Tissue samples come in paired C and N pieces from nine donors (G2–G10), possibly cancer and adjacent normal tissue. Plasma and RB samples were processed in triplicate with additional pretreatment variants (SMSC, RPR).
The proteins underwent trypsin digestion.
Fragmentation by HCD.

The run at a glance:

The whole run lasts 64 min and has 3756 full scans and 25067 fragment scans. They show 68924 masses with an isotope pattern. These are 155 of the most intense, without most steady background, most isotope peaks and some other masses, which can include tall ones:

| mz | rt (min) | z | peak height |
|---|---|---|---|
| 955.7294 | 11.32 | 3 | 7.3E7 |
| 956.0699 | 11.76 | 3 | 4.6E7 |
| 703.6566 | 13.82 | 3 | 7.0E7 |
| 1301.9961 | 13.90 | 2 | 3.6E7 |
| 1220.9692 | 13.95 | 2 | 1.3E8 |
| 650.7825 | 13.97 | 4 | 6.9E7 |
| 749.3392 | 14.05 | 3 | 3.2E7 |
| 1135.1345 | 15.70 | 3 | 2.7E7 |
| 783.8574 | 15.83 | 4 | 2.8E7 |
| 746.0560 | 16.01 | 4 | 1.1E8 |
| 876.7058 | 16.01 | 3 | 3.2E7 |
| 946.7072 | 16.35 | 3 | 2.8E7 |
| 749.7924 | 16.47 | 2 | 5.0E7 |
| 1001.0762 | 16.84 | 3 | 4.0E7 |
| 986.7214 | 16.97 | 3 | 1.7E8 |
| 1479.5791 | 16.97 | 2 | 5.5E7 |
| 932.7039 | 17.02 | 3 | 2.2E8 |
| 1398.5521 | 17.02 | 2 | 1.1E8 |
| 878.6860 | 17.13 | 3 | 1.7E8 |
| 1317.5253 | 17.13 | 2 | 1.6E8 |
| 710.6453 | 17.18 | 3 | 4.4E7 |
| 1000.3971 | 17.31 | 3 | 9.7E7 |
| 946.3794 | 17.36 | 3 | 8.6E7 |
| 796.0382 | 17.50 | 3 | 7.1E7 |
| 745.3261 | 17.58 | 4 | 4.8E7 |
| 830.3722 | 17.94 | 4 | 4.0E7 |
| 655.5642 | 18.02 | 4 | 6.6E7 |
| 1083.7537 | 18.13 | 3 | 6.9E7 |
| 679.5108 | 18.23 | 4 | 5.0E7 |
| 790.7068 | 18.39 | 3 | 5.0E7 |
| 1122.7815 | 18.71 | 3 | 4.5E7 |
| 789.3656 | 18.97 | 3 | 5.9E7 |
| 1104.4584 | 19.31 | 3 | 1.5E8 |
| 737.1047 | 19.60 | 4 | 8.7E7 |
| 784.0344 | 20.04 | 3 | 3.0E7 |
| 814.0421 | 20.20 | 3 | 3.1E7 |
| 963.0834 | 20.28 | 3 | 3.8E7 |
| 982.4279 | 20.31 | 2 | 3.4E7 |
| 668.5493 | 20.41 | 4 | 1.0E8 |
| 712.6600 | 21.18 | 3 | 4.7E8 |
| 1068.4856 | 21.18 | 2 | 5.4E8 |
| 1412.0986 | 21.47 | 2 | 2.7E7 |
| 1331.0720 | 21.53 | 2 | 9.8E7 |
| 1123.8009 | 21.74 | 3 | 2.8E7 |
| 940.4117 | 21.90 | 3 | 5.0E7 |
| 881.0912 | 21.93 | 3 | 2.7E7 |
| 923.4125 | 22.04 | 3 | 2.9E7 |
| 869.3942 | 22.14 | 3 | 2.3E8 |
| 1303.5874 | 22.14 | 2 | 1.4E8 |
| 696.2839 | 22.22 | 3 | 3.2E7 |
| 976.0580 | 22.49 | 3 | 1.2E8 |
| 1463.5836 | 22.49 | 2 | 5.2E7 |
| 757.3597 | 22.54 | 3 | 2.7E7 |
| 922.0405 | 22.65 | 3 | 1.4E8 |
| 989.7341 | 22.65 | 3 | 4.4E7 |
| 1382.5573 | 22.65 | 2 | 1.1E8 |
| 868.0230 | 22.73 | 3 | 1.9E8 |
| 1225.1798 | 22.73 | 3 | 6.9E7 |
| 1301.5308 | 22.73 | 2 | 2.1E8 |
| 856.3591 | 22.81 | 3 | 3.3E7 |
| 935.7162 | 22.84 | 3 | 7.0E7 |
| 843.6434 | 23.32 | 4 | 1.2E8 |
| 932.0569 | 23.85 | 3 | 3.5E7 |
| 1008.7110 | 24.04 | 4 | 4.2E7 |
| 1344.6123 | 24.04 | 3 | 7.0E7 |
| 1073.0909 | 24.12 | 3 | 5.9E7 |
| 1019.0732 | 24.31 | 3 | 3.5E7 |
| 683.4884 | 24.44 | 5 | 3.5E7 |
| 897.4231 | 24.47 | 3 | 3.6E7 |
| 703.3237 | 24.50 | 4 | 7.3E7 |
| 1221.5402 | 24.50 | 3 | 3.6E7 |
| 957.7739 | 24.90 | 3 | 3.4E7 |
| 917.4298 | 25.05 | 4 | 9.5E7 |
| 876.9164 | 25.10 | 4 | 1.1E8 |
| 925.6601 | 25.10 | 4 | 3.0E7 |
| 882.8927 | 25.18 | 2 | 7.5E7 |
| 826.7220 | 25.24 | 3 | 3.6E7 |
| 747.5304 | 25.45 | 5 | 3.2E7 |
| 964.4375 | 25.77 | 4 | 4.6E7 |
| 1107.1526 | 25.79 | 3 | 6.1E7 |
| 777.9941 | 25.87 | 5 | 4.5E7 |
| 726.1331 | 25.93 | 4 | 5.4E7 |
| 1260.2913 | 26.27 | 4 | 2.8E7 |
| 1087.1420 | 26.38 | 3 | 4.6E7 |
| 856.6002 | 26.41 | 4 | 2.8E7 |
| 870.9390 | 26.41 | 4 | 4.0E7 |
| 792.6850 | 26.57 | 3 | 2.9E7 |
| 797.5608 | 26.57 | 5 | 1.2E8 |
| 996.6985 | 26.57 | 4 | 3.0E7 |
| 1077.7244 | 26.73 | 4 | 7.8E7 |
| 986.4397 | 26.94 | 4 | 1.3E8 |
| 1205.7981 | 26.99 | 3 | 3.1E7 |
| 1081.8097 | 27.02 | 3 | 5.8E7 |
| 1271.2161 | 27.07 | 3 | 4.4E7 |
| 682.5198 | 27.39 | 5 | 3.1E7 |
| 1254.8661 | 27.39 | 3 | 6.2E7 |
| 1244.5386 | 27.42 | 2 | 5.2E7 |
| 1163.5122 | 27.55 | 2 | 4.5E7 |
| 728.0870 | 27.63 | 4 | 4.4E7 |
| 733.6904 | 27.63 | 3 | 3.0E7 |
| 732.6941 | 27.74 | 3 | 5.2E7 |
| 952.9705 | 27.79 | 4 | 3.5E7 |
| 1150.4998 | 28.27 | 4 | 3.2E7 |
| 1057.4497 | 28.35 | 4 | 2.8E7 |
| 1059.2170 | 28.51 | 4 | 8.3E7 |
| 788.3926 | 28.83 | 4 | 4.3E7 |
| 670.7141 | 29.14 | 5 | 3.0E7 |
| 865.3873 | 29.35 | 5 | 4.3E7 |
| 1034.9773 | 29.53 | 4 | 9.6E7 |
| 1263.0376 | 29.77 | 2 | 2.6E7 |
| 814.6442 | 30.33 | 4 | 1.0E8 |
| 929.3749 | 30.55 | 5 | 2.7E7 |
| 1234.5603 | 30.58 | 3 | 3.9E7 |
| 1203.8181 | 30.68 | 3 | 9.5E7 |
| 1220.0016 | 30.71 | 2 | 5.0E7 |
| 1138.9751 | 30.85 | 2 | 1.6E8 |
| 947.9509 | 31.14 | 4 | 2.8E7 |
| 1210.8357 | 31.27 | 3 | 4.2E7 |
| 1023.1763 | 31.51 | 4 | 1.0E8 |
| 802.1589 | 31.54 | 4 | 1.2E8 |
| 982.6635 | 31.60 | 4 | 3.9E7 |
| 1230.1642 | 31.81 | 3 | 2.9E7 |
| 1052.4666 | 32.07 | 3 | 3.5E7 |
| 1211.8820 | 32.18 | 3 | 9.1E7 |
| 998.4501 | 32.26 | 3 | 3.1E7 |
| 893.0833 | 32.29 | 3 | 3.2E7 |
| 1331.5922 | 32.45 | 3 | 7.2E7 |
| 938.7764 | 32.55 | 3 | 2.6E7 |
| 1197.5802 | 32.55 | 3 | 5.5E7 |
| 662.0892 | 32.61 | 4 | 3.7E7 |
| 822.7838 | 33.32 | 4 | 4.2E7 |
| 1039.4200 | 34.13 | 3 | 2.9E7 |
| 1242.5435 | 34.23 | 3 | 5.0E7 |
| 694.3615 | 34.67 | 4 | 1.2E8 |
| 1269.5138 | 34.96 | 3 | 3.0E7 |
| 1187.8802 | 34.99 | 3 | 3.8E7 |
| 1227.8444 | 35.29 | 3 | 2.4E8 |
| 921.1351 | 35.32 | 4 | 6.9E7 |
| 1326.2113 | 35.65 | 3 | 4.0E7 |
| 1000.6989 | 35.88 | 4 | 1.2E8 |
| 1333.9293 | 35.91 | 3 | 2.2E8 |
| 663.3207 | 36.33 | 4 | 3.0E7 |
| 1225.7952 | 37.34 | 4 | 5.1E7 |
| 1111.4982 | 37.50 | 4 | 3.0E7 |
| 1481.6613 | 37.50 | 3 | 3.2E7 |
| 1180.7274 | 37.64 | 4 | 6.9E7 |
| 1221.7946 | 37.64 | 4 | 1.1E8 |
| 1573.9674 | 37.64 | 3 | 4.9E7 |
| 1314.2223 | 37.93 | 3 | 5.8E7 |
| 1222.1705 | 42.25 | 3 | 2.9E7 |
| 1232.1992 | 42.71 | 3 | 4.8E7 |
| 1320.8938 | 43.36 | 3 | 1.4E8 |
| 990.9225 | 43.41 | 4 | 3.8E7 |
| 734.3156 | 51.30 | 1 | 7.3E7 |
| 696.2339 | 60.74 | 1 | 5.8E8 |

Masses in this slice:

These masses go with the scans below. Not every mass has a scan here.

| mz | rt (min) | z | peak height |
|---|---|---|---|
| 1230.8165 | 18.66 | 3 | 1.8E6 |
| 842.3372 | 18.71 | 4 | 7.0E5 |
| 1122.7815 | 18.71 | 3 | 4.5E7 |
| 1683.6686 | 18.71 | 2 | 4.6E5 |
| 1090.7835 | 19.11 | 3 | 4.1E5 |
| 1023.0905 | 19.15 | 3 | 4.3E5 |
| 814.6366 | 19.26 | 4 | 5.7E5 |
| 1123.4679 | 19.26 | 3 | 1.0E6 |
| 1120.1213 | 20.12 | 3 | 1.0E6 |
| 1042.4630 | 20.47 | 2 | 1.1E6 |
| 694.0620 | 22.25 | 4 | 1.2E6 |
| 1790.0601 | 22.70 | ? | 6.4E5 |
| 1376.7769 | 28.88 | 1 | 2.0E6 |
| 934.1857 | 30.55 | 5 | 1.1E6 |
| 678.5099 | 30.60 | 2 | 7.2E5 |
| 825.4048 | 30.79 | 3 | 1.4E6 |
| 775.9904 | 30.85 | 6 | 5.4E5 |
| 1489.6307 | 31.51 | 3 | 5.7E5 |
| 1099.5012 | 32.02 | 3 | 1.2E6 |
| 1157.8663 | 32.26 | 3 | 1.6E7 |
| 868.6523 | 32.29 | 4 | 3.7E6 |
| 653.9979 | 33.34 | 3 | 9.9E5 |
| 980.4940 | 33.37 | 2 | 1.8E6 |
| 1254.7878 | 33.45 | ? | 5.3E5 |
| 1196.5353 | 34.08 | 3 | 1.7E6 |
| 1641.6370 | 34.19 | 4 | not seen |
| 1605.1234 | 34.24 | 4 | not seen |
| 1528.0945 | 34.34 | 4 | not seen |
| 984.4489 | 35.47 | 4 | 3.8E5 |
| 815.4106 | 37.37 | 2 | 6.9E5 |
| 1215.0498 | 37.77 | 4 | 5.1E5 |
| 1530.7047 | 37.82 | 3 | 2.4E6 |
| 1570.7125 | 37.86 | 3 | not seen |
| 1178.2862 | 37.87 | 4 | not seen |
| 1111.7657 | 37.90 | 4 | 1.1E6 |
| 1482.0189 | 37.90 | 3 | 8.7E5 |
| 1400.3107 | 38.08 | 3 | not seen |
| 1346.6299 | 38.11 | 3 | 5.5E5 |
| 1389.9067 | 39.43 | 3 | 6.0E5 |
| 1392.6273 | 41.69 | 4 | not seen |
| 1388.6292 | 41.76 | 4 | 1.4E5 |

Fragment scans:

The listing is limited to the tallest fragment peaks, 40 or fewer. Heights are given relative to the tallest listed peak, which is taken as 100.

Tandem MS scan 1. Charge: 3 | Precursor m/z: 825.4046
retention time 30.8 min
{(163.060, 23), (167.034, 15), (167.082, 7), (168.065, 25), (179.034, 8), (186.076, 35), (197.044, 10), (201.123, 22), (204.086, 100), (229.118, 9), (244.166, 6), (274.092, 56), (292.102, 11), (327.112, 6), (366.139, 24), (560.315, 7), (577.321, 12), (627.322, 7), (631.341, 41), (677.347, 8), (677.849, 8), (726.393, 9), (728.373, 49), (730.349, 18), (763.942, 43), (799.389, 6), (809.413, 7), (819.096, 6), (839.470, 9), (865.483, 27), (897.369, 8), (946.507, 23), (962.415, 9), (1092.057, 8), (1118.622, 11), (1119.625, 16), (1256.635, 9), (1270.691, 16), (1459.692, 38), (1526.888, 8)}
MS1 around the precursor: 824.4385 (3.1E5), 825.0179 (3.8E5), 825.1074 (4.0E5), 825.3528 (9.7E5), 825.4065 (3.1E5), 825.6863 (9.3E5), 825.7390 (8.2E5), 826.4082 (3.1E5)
Identified fragments: no assignments
Sequence: unknown

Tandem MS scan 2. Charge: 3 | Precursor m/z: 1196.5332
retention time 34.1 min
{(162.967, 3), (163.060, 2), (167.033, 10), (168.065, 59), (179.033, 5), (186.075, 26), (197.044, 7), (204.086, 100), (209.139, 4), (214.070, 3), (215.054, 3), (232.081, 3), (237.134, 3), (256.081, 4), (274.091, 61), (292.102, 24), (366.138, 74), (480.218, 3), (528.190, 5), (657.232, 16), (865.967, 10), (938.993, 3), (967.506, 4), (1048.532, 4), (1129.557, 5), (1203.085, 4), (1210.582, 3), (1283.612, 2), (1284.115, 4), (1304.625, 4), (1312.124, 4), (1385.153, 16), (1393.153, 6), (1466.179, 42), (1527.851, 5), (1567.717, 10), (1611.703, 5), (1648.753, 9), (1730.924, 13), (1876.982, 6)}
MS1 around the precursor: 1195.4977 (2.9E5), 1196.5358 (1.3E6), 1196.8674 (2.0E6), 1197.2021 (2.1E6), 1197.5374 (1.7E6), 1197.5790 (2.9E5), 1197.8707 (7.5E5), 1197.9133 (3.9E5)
Identified fragments: no assignments
Sequence: no peptide assigned

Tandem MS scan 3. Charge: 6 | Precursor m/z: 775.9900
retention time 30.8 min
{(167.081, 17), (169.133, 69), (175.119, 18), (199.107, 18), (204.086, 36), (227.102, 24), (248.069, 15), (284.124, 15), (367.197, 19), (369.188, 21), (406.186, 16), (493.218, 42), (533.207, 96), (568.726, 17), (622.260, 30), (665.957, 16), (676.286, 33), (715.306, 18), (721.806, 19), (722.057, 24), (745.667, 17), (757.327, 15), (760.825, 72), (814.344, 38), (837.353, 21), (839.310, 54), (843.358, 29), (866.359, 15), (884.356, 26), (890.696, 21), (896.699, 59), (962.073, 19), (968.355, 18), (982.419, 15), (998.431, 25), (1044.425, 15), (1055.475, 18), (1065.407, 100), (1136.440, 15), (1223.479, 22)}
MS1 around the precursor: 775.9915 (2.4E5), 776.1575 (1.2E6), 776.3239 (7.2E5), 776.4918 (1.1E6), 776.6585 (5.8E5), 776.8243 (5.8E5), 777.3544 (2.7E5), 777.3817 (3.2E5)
Identified fragments:
y1	175.119
y3	406.186
y4	493.218
y5	622.260
y7	839.310
y8	968.355
y9	1065.407
y9++	533.207
y10	1136.440
y10++	568.726
y11	1223.479
y14++	760.825
y16++	884.356
y18++	982.419
b3	369.188
b5	676.286
b16++	998.431
b16+++	665.957
b20+++	814.344
b21+++	843.358
b22+++	896.699
b24+++	962.073
b26+++	1044.425
int. PE-CO	199.107
int. PE	227.102
int. SC(+57.02)	248.069
int. PEG	284.124
Sequence: RPDFC(+57.02)PLQC(+57.02)PAHSHYELC(+57.02)GDSC(+57.02)PVSC(+57.02)PSLSAPEGC(+57.02)ESAC(+57.02)R (confidence 0.90)

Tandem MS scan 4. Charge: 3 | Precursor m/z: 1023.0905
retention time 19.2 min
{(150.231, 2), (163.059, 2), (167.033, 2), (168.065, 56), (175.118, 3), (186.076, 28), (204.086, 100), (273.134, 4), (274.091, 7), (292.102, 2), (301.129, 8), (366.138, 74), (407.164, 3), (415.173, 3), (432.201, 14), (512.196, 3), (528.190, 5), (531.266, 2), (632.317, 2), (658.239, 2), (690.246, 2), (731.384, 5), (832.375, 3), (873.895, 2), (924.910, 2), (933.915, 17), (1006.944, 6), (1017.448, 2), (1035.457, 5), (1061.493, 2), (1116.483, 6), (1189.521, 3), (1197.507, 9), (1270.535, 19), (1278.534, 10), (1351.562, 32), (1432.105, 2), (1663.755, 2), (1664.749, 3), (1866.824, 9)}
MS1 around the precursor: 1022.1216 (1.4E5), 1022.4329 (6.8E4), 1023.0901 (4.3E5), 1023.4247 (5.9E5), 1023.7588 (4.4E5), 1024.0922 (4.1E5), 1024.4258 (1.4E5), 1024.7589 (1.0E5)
Identified fragments:
y1	175.118
y3	432.201
y4	531.266
y5	632.317
y6	731.384
y9	1061.493
b2	301.129
y3-NH3	415.173
a2	273.134
oxonium HexNAc-2H2O	168.065
oxonium HexNAc-H2O	186.076
oxonium HexNAc	204.086
oxonium HexHexNAc	366.138
oxonium HexHexNAcFuc	512.196
oxonium Hex2HexNAc	528.190
Y0++	832.375
Y1++	933.915
Y1+Fuc++	1006.944
Y2++	1035.457
Y3++	1116.483
Y4++	1197.507
Y5++	1278.534
Y0	1663.755
Y1	1866.824
Y0 13C	1664.749
Sequence: HYTNSSQDVTVPC(+57.02)R plus an N-glycan near 1404 Da; its composition is open (confidence 0.90)

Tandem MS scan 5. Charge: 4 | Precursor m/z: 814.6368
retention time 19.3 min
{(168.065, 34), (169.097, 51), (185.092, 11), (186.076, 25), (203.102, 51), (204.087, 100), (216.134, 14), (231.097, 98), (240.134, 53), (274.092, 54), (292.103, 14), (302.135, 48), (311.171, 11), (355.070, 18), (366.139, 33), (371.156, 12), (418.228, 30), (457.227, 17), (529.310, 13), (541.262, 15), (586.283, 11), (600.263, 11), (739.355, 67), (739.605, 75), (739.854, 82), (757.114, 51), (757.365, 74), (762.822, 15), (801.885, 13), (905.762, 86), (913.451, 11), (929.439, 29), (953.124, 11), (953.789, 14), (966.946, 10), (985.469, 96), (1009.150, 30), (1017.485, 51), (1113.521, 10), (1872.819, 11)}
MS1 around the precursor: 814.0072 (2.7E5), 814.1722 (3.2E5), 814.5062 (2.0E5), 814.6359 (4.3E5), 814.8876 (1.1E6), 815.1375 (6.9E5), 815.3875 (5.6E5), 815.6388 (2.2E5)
Identified fragments:
y4	418.228
y11	1017.485
y17++	801.885
y21++	966.946
y28+++	905.762
y29+++	929.439
y30+++	953.124
y31+++	985.469
y31++++	739.355
y32+++	1009.150
y32++++	757.114
b2	231.097
b3	302.135
b6	541.262
y2-H2O	216.134
a2	203.102
int. APA	240.134
int. APAA	311.171
int. PASD	371.156
int. PASDSK	586.283
y31++++ 13C	739.605
y31++++ 13C2	739.854
y32++++ 13C	757.365
Sequence: TEAPAAPAAQETK(+57.02)SDGAPASDSKPGSSEAAPSSK (confidence 0.25) or TEAPAAPAAQE(+57.02)TKSDGAPASDSKPGSSEAAPSSK (confidence 0.10) or other (confidence 0.65)
Positional isomers that this scan does not fully resolve.

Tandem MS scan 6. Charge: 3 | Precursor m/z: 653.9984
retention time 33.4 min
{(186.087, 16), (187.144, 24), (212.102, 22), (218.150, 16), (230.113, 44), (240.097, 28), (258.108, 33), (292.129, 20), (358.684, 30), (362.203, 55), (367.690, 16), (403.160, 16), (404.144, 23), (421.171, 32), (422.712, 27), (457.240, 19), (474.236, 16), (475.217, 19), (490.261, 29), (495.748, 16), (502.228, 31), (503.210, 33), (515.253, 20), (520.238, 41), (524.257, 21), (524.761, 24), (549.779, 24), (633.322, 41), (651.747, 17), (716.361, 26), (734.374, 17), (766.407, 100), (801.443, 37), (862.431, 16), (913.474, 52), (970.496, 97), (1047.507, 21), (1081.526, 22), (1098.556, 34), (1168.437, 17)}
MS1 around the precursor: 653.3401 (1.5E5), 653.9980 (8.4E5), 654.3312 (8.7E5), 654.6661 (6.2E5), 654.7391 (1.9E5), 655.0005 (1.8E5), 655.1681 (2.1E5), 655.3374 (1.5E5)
Identified fragments:
y2	218.150
y4	362.203
y5	490.261
y7	766.407
y8	913.474
y8++	457.240
y9	970.496
y10	1098.556
y10++	549.779
b2	258.108
b3	421.171
b4	520.238
b5	633.322
b6	734.374
b7	862.431
b9	1047.507
y10-NH3	1081.526
b2-H2O	240.097
b3-H2O	403.160
b3-NH3	404.144
b4-H2O	502.228
b4-NH3	503.210
b6-H2O	716.361
a2	230.113
int. QG	186.087
int. YQ	292.129
Sequence: QEYVLTQQGFIYQGSAK (confidence 0.99)

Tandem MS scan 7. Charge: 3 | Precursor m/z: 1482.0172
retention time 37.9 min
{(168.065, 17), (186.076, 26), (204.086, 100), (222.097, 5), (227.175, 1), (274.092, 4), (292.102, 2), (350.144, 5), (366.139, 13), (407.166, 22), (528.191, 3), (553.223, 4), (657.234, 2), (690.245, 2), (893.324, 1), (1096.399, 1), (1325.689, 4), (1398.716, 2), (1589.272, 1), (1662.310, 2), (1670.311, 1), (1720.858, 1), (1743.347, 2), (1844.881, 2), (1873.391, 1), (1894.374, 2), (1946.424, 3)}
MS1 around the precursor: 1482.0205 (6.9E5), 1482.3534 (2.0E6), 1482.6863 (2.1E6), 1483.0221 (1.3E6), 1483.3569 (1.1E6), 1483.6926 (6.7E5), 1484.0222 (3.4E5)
Identified fragments: no assignments
Sequence: no reliable match

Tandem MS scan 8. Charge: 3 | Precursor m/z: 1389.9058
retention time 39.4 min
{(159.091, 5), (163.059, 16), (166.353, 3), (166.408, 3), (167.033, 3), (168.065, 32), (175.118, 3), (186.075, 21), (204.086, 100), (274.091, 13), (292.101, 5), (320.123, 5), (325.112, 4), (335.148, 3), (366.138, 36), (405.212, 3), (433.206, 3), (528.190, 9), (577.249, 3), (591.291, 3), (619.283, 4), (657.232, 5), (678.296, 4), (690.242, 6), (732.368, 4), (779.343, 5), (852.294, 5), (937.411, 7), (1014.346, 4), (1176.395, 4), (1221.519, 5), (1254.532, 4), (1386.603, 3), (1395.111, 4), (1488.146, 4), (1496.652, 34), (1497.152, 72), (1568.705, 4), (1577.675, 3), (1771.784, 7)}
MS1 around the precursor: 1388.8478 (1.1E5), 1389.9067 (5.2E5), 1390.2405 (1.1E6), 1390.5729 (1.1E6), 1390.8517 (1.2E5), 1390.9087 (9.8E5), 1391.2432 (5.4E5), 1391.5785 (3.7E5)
Identified fragments:
y1	175.118
y2	335.148
y4	577.249
y5	678.296
y6	779.343
y8	937.411
y14	1568.705
b3	320.123
b4	433.206
b5	619.283
b6	732.368
b10	1221.519
a4	405.212
a5	591.291
oxonium HexNAc-2H2O	168.065
oxonium HexNAc-H2O	186.075
oxonium HexNAc	204.086
oxonium HexHexNAc	366.138
oxonium Hex2HexNAc	528.190
Y0++	1395.111
Y1++	1496.652
Imm-W	159.091
Y1++ 13C	1497.152
Sequence: FDGLWIDMNEPSSFVNGTTTNQC(+57.02)R with an N-glycan of about 1378 Da, composition not settled (confidence 0.90)

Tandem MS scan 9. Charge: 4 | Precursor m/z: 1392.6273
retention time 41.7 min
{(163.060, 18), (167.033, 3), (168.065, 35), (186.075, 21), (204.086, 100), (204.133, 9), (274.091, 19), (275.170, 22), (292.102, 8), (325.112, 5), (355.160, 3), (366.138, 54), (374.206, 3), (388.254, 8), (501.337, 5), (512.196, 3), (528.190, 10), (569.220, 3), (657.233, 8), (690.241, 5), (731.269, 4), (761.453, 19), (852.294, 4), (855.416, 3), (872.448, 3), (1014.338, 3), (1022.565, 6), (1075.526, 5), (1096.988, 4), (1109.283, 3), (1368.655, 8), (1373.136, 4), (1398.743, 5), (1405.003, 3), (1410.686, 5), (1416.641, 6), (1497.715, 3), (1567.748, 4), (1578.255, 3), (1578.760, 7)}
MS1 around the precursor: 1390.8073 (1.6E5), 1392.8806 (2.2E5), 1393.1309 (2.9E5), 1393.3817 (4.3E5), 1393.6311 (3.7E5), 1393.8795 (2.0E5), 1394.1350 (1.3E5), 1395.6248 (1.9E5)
Identified fragments: no assignments
Sequence: no confident match

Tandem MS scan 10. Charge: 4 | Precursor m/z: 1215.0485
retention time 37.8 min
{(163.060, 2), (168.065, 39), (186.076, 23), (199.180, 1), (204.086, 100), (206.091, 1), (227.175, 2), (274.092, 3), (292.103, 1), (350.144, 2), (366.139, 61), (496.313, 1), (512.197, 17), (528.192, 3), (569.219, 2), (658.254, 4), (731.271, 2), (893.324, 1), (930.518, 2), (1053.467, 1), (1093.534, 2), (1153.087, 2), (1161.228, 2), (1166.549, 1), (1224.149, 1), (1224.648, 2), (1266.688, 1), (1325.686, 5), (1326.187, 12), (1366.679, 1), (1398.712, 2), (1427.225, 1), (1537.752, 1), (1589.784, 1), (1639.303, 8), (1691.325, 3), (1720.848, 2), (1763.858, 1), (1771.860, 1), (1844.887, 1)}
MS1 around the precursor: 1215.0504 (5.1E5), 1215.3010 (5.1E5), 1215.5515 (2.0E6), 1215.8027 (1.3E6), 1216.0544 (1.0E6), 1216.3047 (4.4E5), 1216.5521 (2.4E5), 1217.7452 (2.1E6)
Identified fragments: no assignments
Sequence: no confident match

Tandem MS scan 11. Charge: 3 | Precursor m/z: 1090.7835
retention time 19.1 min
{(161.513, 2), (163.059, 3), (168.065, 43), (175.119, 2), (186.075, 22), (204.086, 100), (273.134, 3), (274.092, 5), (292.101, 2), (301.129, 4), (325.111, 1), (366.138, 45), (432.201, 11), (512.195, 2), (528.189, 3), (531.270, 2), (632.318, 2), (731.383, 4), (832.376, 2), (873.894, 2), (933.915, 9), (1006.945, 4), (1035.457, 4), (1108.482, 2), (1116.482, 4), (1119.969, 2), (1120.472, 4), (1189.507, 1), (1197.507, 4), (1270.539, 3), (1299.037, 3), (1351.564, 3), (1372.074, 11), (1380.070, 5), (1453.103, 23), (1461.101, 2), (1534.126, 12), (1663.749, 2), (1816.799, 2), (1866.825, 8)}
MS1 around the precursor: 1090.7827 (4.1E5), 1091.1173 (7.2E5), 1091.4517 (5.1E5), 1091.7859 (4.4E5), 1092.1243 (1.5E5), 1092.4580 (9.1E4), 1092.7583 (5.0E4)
Identified fragments:
y1	175.119
y3	432.201
y4	531.270
y5	632.318
y6	731.383
b2	301.129
a2	273.134
oxonium HexNAc-2H2O	168.065
oxonium HexNAc-H2O	186.075
oxonium HexNAc	204.086
oxonium HexHexNAc	366.138
oxonium HexHexNAcFuc	512.195
oxonium Hex2HexNAc	528.189
Y0++	832.376
Y1++	933.915
Y1+Fuc++	1006.945
Y2++	1035.457
Y2+Fuc++	1108.482
Y3++	1116.482
Y4++	1197.507
Y0	1663.749
Y1	1866.825
Sequence: HYTNSSQDVTVPC(+57.02)R carrying about 1607 Da of N-glycan of unsettled composition (confidence 0.90)

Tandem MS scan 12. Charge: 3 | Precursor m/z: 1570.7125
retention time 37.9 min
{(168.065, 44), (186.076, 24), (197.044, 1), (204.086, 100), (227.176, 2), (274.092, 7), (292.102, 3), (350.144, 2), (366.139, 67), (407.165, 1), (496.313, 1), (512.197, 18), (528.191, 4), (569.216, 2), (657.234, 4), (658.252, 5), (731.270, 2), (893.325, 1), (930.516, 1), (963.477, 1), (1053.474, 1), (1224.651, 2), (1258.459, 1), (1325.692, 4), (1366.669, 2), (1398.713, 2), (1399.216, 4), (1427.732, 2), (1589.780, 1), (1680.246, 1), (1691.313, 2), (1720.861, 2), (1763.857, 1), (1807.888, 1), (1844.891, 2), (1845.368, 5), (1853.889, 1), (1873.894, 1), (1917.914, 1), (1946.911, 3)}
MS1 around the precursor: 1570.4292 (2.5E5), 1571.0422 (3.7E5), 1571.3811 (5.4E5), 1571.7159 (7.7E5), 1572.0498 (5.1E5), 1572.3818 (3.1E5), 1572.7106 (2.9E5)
Identified fragments: no assignments
Sequence: no peptide assigned

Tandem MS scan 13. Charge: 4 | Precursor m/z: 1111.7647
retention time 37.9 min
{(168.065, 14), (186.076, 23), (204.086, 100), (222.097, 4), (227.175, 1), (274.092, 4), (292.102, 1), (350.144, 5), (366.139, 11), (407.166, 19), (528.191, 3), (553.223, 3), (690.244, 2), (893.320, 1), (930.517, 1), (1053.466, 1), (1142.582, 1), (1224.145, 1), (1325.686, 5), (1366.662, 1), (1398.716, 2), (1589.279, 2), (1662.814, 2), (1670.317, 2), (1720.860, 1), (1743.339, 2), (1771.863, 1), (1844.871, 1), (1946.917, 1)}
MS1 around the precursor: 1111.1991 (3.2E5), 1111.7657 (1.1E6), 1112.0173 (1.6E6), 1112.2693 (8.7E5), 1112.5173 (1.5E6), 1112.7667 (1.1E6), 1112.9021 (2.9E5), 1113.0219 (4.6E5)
Identified fragments: no assignments
Sequence: no confident match

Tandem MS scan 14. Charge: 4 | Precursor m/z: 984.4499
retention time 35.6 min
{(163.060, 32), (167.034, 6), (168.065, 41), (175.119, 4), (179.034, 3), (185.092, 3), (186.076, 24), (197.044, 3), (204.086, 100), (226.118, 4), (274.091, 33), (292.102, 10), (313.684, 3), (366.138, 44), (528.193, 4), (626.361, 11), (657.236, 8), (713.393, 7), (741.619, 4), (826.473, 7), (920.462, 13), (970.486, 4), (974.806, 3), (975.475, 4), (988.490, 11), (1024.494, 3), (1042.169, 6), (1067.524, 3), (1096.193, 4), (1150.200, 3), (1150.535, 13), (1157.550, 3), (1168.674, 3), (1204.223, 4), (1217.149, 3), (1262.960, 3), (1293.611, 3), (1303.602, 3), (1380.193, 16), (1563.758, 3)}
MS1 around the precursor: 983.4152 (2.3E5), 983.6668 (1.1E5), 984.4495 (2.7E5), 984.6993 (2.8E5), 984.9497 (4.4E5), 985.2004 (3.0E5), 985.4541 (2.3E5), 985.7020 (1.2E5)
Identified fragments: no assignments
Sequence: none found

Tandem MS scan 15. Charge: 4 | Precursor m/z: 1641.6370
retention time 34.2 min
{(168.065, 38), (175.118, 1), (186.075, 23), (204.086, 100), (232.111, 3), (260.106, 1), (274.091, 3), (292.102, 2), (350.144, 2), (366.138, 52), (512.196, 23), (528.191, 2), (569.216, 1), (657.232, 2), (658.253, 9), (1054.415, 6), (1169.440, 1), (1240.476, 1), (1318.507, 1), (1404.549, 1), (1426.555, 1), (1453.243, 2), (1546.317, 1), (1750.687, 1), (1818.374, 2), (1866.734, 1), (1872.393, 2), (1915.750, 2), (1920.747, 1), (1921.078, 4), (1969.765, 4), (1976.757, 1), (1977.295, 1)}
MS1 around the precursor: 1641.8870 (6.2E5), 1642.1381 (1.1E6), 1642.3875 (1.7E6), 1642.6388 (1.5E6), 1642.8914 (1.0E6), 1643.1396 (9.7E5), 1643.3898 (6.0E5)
Identified fragments: no assignments
Sequence: no reliable match

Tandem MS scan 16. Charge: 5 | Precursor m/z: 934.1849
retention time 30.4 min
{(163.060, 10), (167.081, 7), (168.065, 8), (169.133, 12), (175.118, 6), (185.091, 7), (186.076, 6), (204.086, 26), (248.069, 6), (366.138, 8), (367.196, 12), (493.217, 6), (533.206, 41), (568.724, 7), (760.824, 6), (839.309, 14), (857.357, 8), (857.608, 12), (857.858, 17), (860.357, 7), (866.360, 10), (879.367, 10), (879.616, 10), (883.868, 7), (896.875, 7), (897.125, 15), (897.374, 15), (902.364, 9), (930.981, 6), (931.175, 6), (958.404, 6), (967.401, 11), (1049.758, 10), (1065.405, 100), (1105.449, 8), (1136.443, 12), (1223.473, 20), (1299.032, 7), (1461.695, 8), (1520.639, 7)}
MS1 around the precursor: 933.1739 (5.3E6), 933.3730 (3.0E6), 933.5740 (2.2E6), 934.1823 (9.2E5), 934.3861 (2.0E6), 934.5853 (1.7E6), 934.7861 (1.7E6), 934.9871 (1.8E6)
Identified fragments:
y1	175.118
y4	493.217
y7	839.309
y9	1065.405
y9++	533.206
y10	1136.443
y10++	568.724
y11	1223.473
y14	1520.639
y14++	760.824
b24+++	967.401
b26+++	1049.758
int. PS-H2O	167.081
int. PS	185.091
int. SC(+57.02)	248.069
Sequence: RP(+15.99)DFC(+57.02)PLQC(+57.02)PAHSHYELC(+57.02)GDSC(+57.02)PVSC(+57.02)PSLSAPEGC(+57.02)ESAC(+57.02)R (confidence 0.10) or RPDFC(+57.02)P(+15.99)LQC(+57.02)PAHSHYELC(+57.02)GDSC(+57.02)PVSC(+57.02)PSLSAPEGC(+57.02)ESAC(+57.02)R (confidence 0.10) or RPDFC(+57.02)PLQC(+57.02)P(+15.99)AHSHYELC(+57.02)GDSC(+57.02)PVSC(+57.02)PSLSAPEGC(+57.02)ESAC(+57.02)R (confidence 0.10) or RPDFC(+57.02)PLQC(+57.02)PAHSHYELC(+57.02)GDSC(+57.02)P(+15.99)VSC(+57.02)PSLSAPEGC(+57.02)ESAC(+57.02)R (confidence 0.10) or other (confidence 0.60)
Positional isomers that this scan does not fully resolve.

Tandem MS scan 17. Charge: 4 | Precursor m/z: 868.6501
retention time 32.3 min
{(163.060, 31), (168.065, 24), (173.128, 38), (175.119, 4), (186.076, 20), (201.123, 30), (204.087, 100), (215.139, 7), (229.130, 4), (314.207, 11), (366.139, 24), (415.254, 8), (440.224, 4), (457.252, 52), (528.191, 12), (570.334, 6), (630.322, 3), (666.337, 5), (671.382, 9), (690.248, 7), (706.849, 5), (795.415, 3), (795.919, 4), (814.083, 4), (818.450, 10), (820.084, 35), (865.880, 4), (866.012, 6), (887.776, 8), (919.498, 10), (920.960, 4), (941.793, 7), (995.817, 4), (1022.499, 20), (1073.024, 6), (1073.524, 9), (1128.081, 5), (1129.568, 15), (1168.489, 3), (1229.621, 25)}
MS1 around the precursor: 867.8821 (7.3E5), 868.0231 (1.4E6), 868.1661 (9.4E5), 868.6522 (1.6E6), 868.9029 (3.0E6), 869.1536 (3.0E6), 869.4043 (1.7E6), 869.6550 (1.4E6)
Identified fragments:
y1	175.119
y4	457.252
y4++	229.130
y5	570.334
y6	671.382
y7	818.450
y8	919.498
y17++	920.960
b2	201.123
b3	314.207
b4	415.254
y4-NH3	440.224
a2	173.128
oxonium HexNAc-2H2O	168.065
oxonium HexNAc-H2O	186.076
oxonium HexNAc	204.087
oxonium HexHexNAc	366.139
oxonium Hex2HexNAc	528.191
Y1+++	820.084
Y2+++	887.776
Y3+++	941.793
Y4+++	995.817
Y0++	1128.081
Y1++	1229.621
int. LT	215.139
Sequence: TVLTPATNHMGN(+1216.42)VTFTIPANR (confidence 0.90)

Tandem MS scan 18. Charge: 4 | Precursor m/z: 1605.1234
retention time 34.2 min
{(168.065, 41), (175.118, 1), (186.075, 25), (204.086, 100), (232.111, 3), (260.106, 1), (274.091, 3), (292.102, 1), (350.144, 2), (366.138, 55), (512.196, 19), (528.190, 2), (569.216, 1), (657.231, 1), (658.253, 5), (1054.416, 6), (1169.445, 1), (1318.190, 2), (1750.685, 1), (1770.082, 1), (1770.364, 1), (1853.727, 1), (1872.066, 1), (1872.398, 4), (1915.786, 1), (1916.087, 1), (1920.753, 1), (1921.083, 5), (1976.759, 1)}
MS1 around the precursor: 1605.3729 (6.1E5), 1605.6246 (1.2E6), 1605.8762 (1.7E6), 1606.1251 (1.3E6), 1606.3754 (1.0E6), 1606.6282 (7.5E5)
Identified fragments: no assignments
Sequence: no confident match

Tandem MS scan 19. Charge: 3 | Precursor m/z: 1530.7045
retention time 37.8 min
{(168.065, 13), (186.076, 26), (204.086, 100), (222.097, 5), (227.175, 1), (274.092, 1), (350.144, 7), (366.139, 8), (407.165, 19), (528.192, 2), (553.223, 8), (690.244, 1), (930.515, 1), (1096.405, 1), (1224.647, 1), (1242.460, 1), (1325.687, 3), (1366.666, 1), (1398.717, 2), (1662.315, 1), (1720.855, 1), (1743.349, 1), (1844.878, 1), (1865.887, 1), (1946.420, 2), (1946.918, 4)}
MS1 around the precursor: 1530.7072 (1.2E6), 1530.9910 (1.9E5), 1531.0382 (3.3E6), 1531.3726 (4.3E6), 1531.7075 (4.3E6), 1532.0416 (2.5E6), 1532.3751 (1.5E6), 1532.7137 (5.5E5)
Identified fragments: no assignments
Sequence: none found

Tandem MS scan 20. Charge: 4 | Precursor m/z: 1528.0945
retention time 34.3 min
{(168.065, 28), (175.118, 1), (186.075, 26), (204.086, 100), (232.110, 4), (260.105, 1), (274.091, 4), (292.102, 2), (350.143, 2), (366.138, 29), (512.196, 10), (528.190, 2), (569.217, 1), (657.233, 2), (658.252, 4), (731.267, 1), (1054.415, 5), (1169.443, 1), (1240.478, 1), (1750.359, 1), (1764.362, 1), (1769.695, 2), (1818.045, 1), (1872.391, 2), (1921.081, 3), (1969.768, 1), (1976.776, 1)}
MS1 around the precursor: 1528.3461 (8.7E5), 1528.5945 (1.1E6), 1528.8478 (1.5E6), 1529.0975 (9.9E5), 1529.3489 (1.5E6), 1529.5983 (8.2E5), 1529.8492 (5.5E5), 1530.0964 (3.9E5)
Identified fragments: no assignments
Sequence: no confident match

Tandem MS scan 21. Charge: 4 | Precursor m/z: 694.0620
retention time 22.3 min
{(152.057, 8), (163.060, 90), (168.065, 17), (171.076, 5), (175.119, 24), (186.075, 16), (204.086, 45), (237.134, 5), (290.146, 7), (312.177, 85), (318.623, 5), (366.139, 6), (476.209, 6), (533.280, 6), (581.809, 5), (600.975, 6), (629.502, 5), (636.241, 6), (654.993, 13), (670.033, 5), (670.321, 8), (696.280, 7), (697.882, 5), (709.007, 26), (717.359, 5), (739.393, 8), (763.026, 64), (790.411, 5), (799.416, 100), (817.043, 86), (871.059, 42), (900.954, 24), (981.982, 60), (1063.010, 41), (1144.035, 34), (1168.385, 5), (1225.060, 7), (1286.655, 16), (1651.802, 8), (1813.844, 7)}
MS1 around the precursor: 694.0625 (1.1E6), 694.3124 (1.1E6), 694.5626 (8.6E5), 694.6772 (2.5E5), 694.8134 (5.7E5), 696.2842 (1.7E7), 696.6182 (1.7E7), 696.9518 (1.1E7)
Identified fragments:
y1	175.119
y2	312.177
b9-H2O++	533.280
oxonium HexNAc-2H2O	168.065
oxonium HexNAc-H2O	186.075
oxonium HexNAc	204.086
oxonium HexHexNAc	366.139
Y2+++	600.975
Y3+++	654.993
Y0++	697.882
Y4+++	709.007
Y5+++	763.026
Y1++	799.416
Y2++	900.954
Y3++	981.982
Y4++	1063.010
Y5++	1144.035
Sequence: REQIN(+1378.48)ITLDHR (confidence 0.90)

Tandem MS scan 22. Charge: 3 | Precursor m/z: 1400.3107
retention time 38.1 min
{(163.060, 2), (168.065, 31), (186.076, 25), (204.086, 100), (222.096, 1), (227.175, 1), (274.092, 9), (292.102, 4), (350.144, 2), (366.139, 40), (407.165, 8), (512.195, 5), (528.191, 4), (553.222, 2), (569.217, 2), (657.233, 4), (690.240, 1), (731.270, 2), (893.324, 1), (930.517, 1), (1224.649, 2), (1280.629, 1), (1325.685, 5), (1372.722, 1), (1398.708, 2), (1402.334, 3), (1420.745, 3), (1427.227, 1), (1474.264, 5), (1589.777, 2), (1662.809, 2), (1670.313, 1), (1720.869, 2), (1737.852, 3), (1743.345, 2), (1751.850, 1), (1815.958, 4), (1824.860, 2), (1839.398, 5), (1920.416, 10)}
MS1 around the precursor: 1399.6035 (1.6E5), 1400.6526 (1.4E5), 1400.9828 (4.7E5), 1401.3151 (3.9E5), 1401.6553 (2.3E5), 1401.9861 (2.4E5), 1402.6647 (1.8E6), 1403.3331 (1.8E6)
Identified fragments: no assignments
Sequence: no peptide assigned

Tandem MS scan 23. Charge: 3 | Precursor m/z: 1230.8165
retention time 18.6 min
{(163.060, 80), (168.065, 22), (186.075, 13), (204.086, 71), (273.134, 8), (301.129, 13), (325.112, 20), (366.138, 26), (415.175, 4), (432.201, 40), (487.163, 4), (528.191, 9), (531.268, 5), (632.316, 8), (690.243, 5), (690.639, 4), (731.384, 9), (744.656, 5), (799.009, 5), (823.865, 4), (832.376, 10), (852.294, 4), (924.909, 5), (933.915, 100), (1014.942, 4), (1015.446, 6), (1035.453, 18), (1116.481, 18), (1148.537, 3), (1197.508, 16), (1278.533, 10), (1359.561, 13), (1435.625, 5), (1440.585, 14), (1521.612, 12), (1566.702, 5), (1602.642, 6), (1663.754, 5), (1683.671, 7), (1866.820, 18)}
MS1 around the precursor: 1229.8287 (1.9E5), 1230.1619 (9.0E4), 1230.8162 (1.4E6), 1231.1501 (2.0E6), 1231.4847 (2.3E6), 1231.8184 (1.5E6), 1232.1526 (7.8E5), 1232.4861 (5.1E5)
Identified fragments:
y3	432.201
y4	531.268
y5	632.316
y6	731.384
y10	1148.537
b2	301.129
y3-NH3	415.175
a2	273.134
oxonium HexNAc-2H2O	168.065
oxonium HexNAc-H2O	186.075
oxonium HexNAc	204.086
oxonium HexHexNAc	366.138
oxonium Hex2HexNAc	528.191
Y2+++	690.639
Y3+++	744.656
Y0++	832.376
Y1++	933.915
Y2++	1035.453
Y4++	1197.508
Y5++	1278.533
Y0	1663.754
Y1	1866.820
Sequence: HYTN(+2026.69)SSQDVTVPC(+57.02)R (confidence 0.90)

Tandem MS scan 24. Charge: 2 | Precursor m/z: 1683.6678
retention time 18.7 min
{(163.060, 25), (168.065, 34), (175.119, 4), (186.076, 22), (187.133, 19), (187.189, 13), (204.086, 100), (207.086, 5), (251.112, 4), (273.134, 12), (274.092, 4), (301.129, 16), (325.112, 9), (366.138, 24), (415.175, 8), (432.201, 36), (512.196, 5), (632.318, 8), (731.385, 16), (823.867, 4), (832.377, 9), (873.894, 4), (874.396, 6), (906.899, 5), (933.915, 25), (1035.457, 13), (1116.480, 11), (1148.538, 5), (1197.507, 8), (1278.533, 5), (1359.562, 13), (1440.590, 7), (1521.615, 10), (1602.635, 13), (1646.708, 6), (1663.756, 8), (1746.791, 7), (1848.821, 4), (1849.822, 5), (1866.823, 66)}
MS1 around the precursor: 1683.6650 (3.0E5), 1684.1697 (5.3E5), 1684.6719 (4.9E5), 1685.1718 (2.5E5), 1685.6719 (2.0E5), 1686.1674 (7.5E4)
Identified fragments:
y1	175.119
y3	432.201
y5	632.318
y6	731.385
y10	1148.538
b2	301.129
y3-NH3	415.175
a2	273.134
oxonium HexNAc-2H2O	168.065
oxonium HexNAc-H2O	186.076
oxonium HexNAc	204.086
oxonium HexHexNAc	366.138
Y0++	832.377
Y1++	933.915
Y2++	1035.457
Y4++	1197.507
Y5++	1278.533
Y0	1663.756
Y1	1866.823
Sequence: HYTNSSQDVTVPC(+57.02)R with an N-glycan of about 1703 Da, composition not settled (confidence 0.90)

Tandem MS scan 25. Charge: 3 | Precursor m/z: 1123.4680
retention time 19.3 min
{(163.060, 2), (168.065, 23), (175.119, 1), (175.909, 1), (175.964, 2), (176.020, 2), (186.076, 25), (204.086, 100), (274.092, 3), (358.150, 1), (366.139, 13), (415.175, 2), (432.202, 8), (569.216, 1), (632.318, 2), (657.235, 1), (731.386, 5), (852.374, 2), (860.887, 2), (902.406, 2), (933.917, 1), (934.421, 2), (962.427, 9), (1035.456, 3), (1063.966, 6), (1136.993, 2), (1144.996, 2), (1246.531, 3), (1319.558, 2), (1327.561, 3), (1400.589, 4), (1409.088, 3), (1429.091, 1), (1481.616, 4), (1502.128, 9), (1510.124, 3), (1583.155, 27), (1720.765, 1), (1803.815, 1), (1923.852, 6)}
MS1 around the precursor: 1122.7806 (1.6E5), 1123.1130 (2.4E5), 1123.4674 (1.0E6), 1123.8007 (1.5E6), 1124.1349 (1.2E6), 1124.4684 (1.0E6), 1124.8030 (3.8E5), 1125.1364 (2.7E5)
Identified fragments:
y1	175.119
y3	432.202
y5	632.318
y6	731.386
y3-NH3	415.175
oxonium HexNAc-2H2O	168.065
oxonium HexNAc-H2O	186.076
oxonium HexNAc	204.086
oxonium HexHexNAc	366.139
Y1++	933.917
Y2++	1035.456
Y1++ 13C	934.421
Sequence: HYTN(+1704.63)SSQDVTVPC(+57.02)R (confidence 0.90)

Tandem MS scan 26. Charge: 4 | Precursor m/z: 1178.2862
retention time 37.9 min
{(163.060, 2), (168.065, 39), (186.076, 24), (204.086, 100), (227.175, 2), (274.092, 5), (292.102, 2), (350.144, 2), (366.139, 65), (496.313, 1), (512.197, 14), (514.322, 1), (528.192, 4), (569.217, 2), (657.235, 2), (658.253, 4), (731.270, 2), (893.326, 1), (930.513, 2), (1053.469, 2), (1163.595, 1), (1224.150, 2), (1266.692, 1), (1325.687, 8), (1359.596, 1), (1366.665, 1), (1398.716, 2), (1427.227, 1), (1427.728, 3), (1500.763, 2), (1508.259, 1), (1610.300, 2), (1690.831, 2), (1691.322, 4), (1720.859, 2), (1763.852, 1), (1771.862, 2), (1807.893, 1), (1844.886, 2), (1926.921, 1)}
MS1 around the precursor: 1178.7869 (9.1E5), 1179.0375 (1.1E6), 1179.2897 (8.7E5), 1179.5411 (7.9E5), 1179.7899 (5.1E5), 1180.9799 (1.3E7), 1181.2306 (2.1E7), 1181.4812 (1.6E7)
Identified fragments: no assignments
Sequence: no peptide assigned

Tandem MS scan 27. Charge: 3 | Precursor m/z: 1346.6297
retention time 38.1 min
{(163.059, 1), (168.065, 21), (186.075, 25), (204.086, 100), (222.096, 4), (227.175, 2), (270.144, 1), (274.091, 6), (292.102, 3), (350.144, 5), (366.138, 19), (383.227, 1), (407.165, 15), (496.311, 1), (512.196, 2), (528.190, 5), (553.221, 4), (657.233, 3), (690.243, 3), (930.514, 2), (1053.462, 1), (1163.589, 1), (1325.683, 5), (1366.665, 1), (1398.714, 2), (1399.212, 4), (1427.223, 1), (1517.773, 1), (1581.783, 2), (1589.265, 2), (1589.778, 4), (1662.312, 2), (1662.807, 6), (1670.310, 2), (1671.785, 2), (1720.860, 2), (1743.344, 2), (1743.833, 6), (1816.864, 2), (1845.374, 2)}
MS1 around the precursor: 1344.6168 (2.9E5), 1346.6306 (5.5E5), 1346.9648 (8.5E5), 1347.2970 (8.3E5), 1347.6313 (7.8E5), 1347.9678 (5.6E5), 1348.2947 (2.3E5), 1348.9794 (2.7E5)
Identified fragments: no assignments
Sequence: none found

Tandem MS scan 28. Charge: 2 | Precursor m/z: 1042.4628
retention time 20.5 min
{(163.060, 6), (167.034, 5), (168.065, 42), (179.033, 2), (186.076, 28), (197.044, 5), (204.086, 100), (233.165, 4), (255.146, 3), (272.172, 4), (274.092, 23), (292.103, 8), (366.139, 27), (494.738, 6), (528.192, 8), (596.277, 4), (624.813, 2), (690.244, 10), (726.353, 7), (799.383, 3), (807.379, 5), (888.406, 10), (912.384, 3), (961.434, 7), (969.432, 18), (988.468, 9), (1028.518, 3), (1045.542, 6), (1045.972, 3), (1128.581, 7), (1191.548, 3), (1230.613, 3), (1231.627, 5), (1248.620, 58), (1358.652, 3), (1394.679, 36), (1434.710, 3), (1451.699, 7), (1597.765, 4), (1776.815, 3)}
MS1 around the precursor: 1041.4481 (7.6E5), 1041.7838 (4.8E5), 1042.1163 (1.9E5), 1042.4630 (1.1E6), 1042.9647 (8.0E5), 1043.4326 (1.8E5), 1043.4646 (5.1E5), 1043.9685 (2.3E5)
Identified fragments: no assignments
Sequence: unassigned

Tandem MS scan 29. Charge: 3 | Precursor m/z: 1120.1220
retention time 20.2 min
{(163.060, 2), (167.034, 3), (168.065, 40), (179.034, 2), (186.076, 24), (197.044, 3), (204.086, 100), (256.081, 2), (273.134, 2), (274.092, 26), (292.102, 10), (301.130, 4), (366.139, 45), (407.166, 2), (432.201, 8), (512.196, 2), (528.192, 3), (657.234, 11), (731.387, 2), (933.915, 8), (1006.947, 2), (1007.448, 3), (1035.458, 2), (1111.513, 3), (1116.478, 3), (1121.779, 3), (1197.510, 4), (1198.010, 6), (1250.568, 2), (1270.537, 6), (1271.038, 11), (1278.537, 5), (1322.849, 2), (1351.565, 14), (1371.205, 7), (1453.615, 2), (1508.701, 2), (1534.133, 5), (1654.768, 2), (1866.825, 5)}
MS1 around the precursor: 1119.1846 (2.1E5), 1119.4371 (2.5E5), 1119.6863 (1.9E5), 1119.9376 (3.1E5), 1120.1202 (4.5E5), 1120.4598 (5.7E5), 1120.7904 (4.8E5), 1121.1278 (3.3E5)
Identified fragments:
y3	432.201
y6	731.387
b2	301.130
y13-H2O	1508.701
b10-NH3	1116.478
a2	273.134
oxonium HexNAc-2H2O	168.065
oxonium HexNAc-H2O	186.076
oxonium HexNAc	204.086
oxonium NeuAc-H2O	274.092
oxonium NeuAc	292.102
oxonium HexHexNAc	366.139
oxonium HexHexNAcFuc	512.196
oxonium Hex2HexNAc	528.192
oxonium HexHexNAcNeuAc	657.234
Y1++	933.915
Y1+Fuc++	1006.947
Y2++	1035.458
Y4++	1197.510
Y5++	1278.537
Y1	1866.825
Y1+Fuc++ 13C	1007.448
Y4++ 13C	1198.010
Sequence: HYTN(+1694.60)SSQDVTVPC(+57.02)R (confidence 0.90)

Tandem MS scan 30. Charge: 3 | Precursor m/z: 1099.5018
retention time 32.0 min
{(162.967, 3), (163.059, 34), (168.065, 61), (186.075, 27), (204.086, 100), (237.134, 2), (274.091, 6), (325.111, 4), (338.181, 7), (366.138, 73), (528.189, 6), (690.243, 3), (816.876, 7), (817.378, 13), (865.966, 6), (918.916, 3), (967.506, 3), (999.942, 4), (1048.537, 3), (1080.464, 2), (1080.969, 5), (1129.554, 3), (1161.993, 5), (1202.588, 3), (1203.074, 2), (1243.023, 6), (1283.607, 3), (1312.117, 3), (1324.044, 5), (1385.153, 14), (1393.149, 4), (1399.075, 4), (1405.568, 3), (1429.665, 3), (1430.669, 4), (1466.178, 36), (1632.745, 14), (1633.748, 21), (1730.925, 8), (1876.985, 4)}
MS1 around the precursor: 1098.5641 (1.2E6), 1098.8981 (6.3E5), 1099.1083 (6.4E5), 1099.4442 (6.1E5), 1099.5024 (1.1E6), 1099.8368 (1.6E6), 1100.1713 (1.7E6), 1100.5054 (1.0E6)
Identified fragments: no assignments
Sequence: no peptide assigned

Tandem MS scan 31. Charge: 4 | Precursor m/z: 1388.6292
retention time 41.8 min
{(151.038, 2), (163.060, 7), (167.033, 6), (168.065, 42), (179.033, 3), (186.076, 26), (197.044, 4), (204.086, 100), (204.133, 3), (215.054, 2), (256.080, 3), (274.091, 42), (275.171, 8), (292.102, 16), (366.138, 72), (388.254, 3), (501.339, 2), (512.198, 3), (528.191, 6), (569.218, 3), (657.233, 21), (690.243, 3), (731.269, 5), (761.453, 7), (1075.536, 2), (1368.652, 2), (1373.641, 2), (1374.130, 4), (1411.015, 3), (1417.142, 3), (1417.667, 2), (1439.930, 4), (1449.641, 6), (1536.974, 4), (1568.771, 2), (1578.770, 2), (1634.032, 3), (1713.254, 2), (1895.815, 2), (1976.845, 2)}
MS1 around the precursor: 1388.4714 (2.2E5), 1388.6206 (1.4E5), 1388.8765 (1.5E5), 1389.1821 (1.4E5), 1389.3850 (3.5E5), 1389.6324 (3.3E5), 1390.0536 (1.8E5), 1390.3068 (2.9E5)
Identified fragments: no assignments
Sequence: unassigned

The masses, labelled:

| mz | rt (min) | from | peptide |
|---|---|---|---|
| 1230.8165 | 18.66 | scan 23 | HYTN(+2026.69)SSQDVTVPC(+57.02)R |
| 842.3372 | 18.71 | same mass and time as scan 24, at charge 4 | HYTNSSQDVTVPC(+57.02)R plus an N-glycan near 1703 Da; its composition is open |
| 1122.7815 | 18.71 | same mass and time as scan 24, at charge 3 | HYTNSSQDVTVPC(+57.02)R carrying about 1703 Da of N-glycan of unsettled composition |
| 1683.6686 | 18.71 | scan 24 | HYTNSSQDVTVPC(+57.02)R, glycosylated (about 1703 Da of glycan, composition uncertain) |
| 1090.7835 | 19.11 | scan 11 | HYTNSSQDVTVPC(+57.02)R, glycosylated (about 1607 Da of glycan, composition uncertain) |
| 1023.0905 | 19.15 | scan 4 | HYTNSSQDVTVPC(+57.02)R, glycosylated (about 1404 Da of glycan, composition uncertain) |
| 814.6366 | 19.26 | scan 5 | TEAPAAPAAQETK(+57.02)SDGAPASDSKPGSSEAAPSSK (only a guess) |
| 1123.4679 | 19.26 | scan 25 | HYTN(+1704.63)SSQDVTVPC(+57.02)R |
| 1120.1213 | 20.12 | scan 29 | HYTN(+1694.60)SSQDVTVPC(+57.02)R |
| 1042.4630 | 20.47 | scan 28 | unknown |
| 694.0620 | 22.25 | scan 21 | REQIN(+1378.48)ITLDHR |
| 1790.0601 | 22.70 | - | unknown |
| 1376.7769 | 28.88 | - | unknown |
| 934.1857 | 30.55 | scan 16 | RP(+15.99)DFC(+57.02)PLQC(+57.02)PAHSHYELC(+57.02)GDSC(+57.02)PVSC(+57.02)PSLSAPEGC(+57.02)ESAC(+57.02)R (only a guess) |
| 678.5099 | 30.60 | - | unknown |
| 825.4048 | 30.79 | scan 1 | unknown |
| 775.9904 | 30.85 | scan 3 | RPDFC(+57.02)PLQC(+57.02)PAHSHYELC(+57.02)GDSC(+57.02)PVSC(+57.02)PSLSAPEGC(+57.02)ESAC(+57.02)R |
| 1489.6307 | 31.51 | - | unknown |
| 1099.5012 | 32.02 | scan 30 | unknown |
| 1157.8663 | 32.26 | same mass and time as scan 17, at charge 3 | TVLTPATNHMGN(+1216.42)VTFTIPANR |
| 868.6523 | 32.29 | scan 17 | TVLTPATNHMGN(+1216.42)VTFTIPANR |
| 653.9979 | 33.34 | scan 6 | QEYVLTQQGFIYQGSAK |
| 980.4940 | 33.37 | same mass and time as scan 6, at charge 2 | QEYVLTQQGFIYQGSAK |
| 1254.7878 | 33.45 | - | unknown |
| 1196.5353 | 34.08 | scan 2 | unknown |
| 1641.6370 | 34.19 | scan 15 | unknown |
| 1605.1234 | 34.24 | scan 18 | unknown |
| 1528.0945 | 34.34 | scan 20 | unknown |
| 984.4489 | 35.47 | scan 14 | unknown |
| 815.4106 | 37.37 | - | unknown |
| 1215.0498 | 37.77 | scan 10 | unknown |
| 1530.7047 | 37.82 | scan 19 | unknown |
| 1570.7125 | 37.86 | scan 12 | unknown |
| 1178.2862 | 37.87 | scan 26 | unknown |
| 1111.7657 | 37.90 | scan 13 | unknown |
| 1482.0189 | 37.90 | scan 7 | unknown |
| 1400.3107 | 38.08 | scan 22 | unknown |
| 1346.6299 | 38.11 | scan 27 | unknown |
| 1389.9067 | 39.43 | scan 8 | FDGLWIDMNEPSSFVNGTTTNQC(+57.02)R plus an N-glycan near 1378 Da; its composition is open |
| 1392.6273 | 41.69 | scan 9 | unknown |
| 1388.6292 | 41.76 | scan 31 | unknown |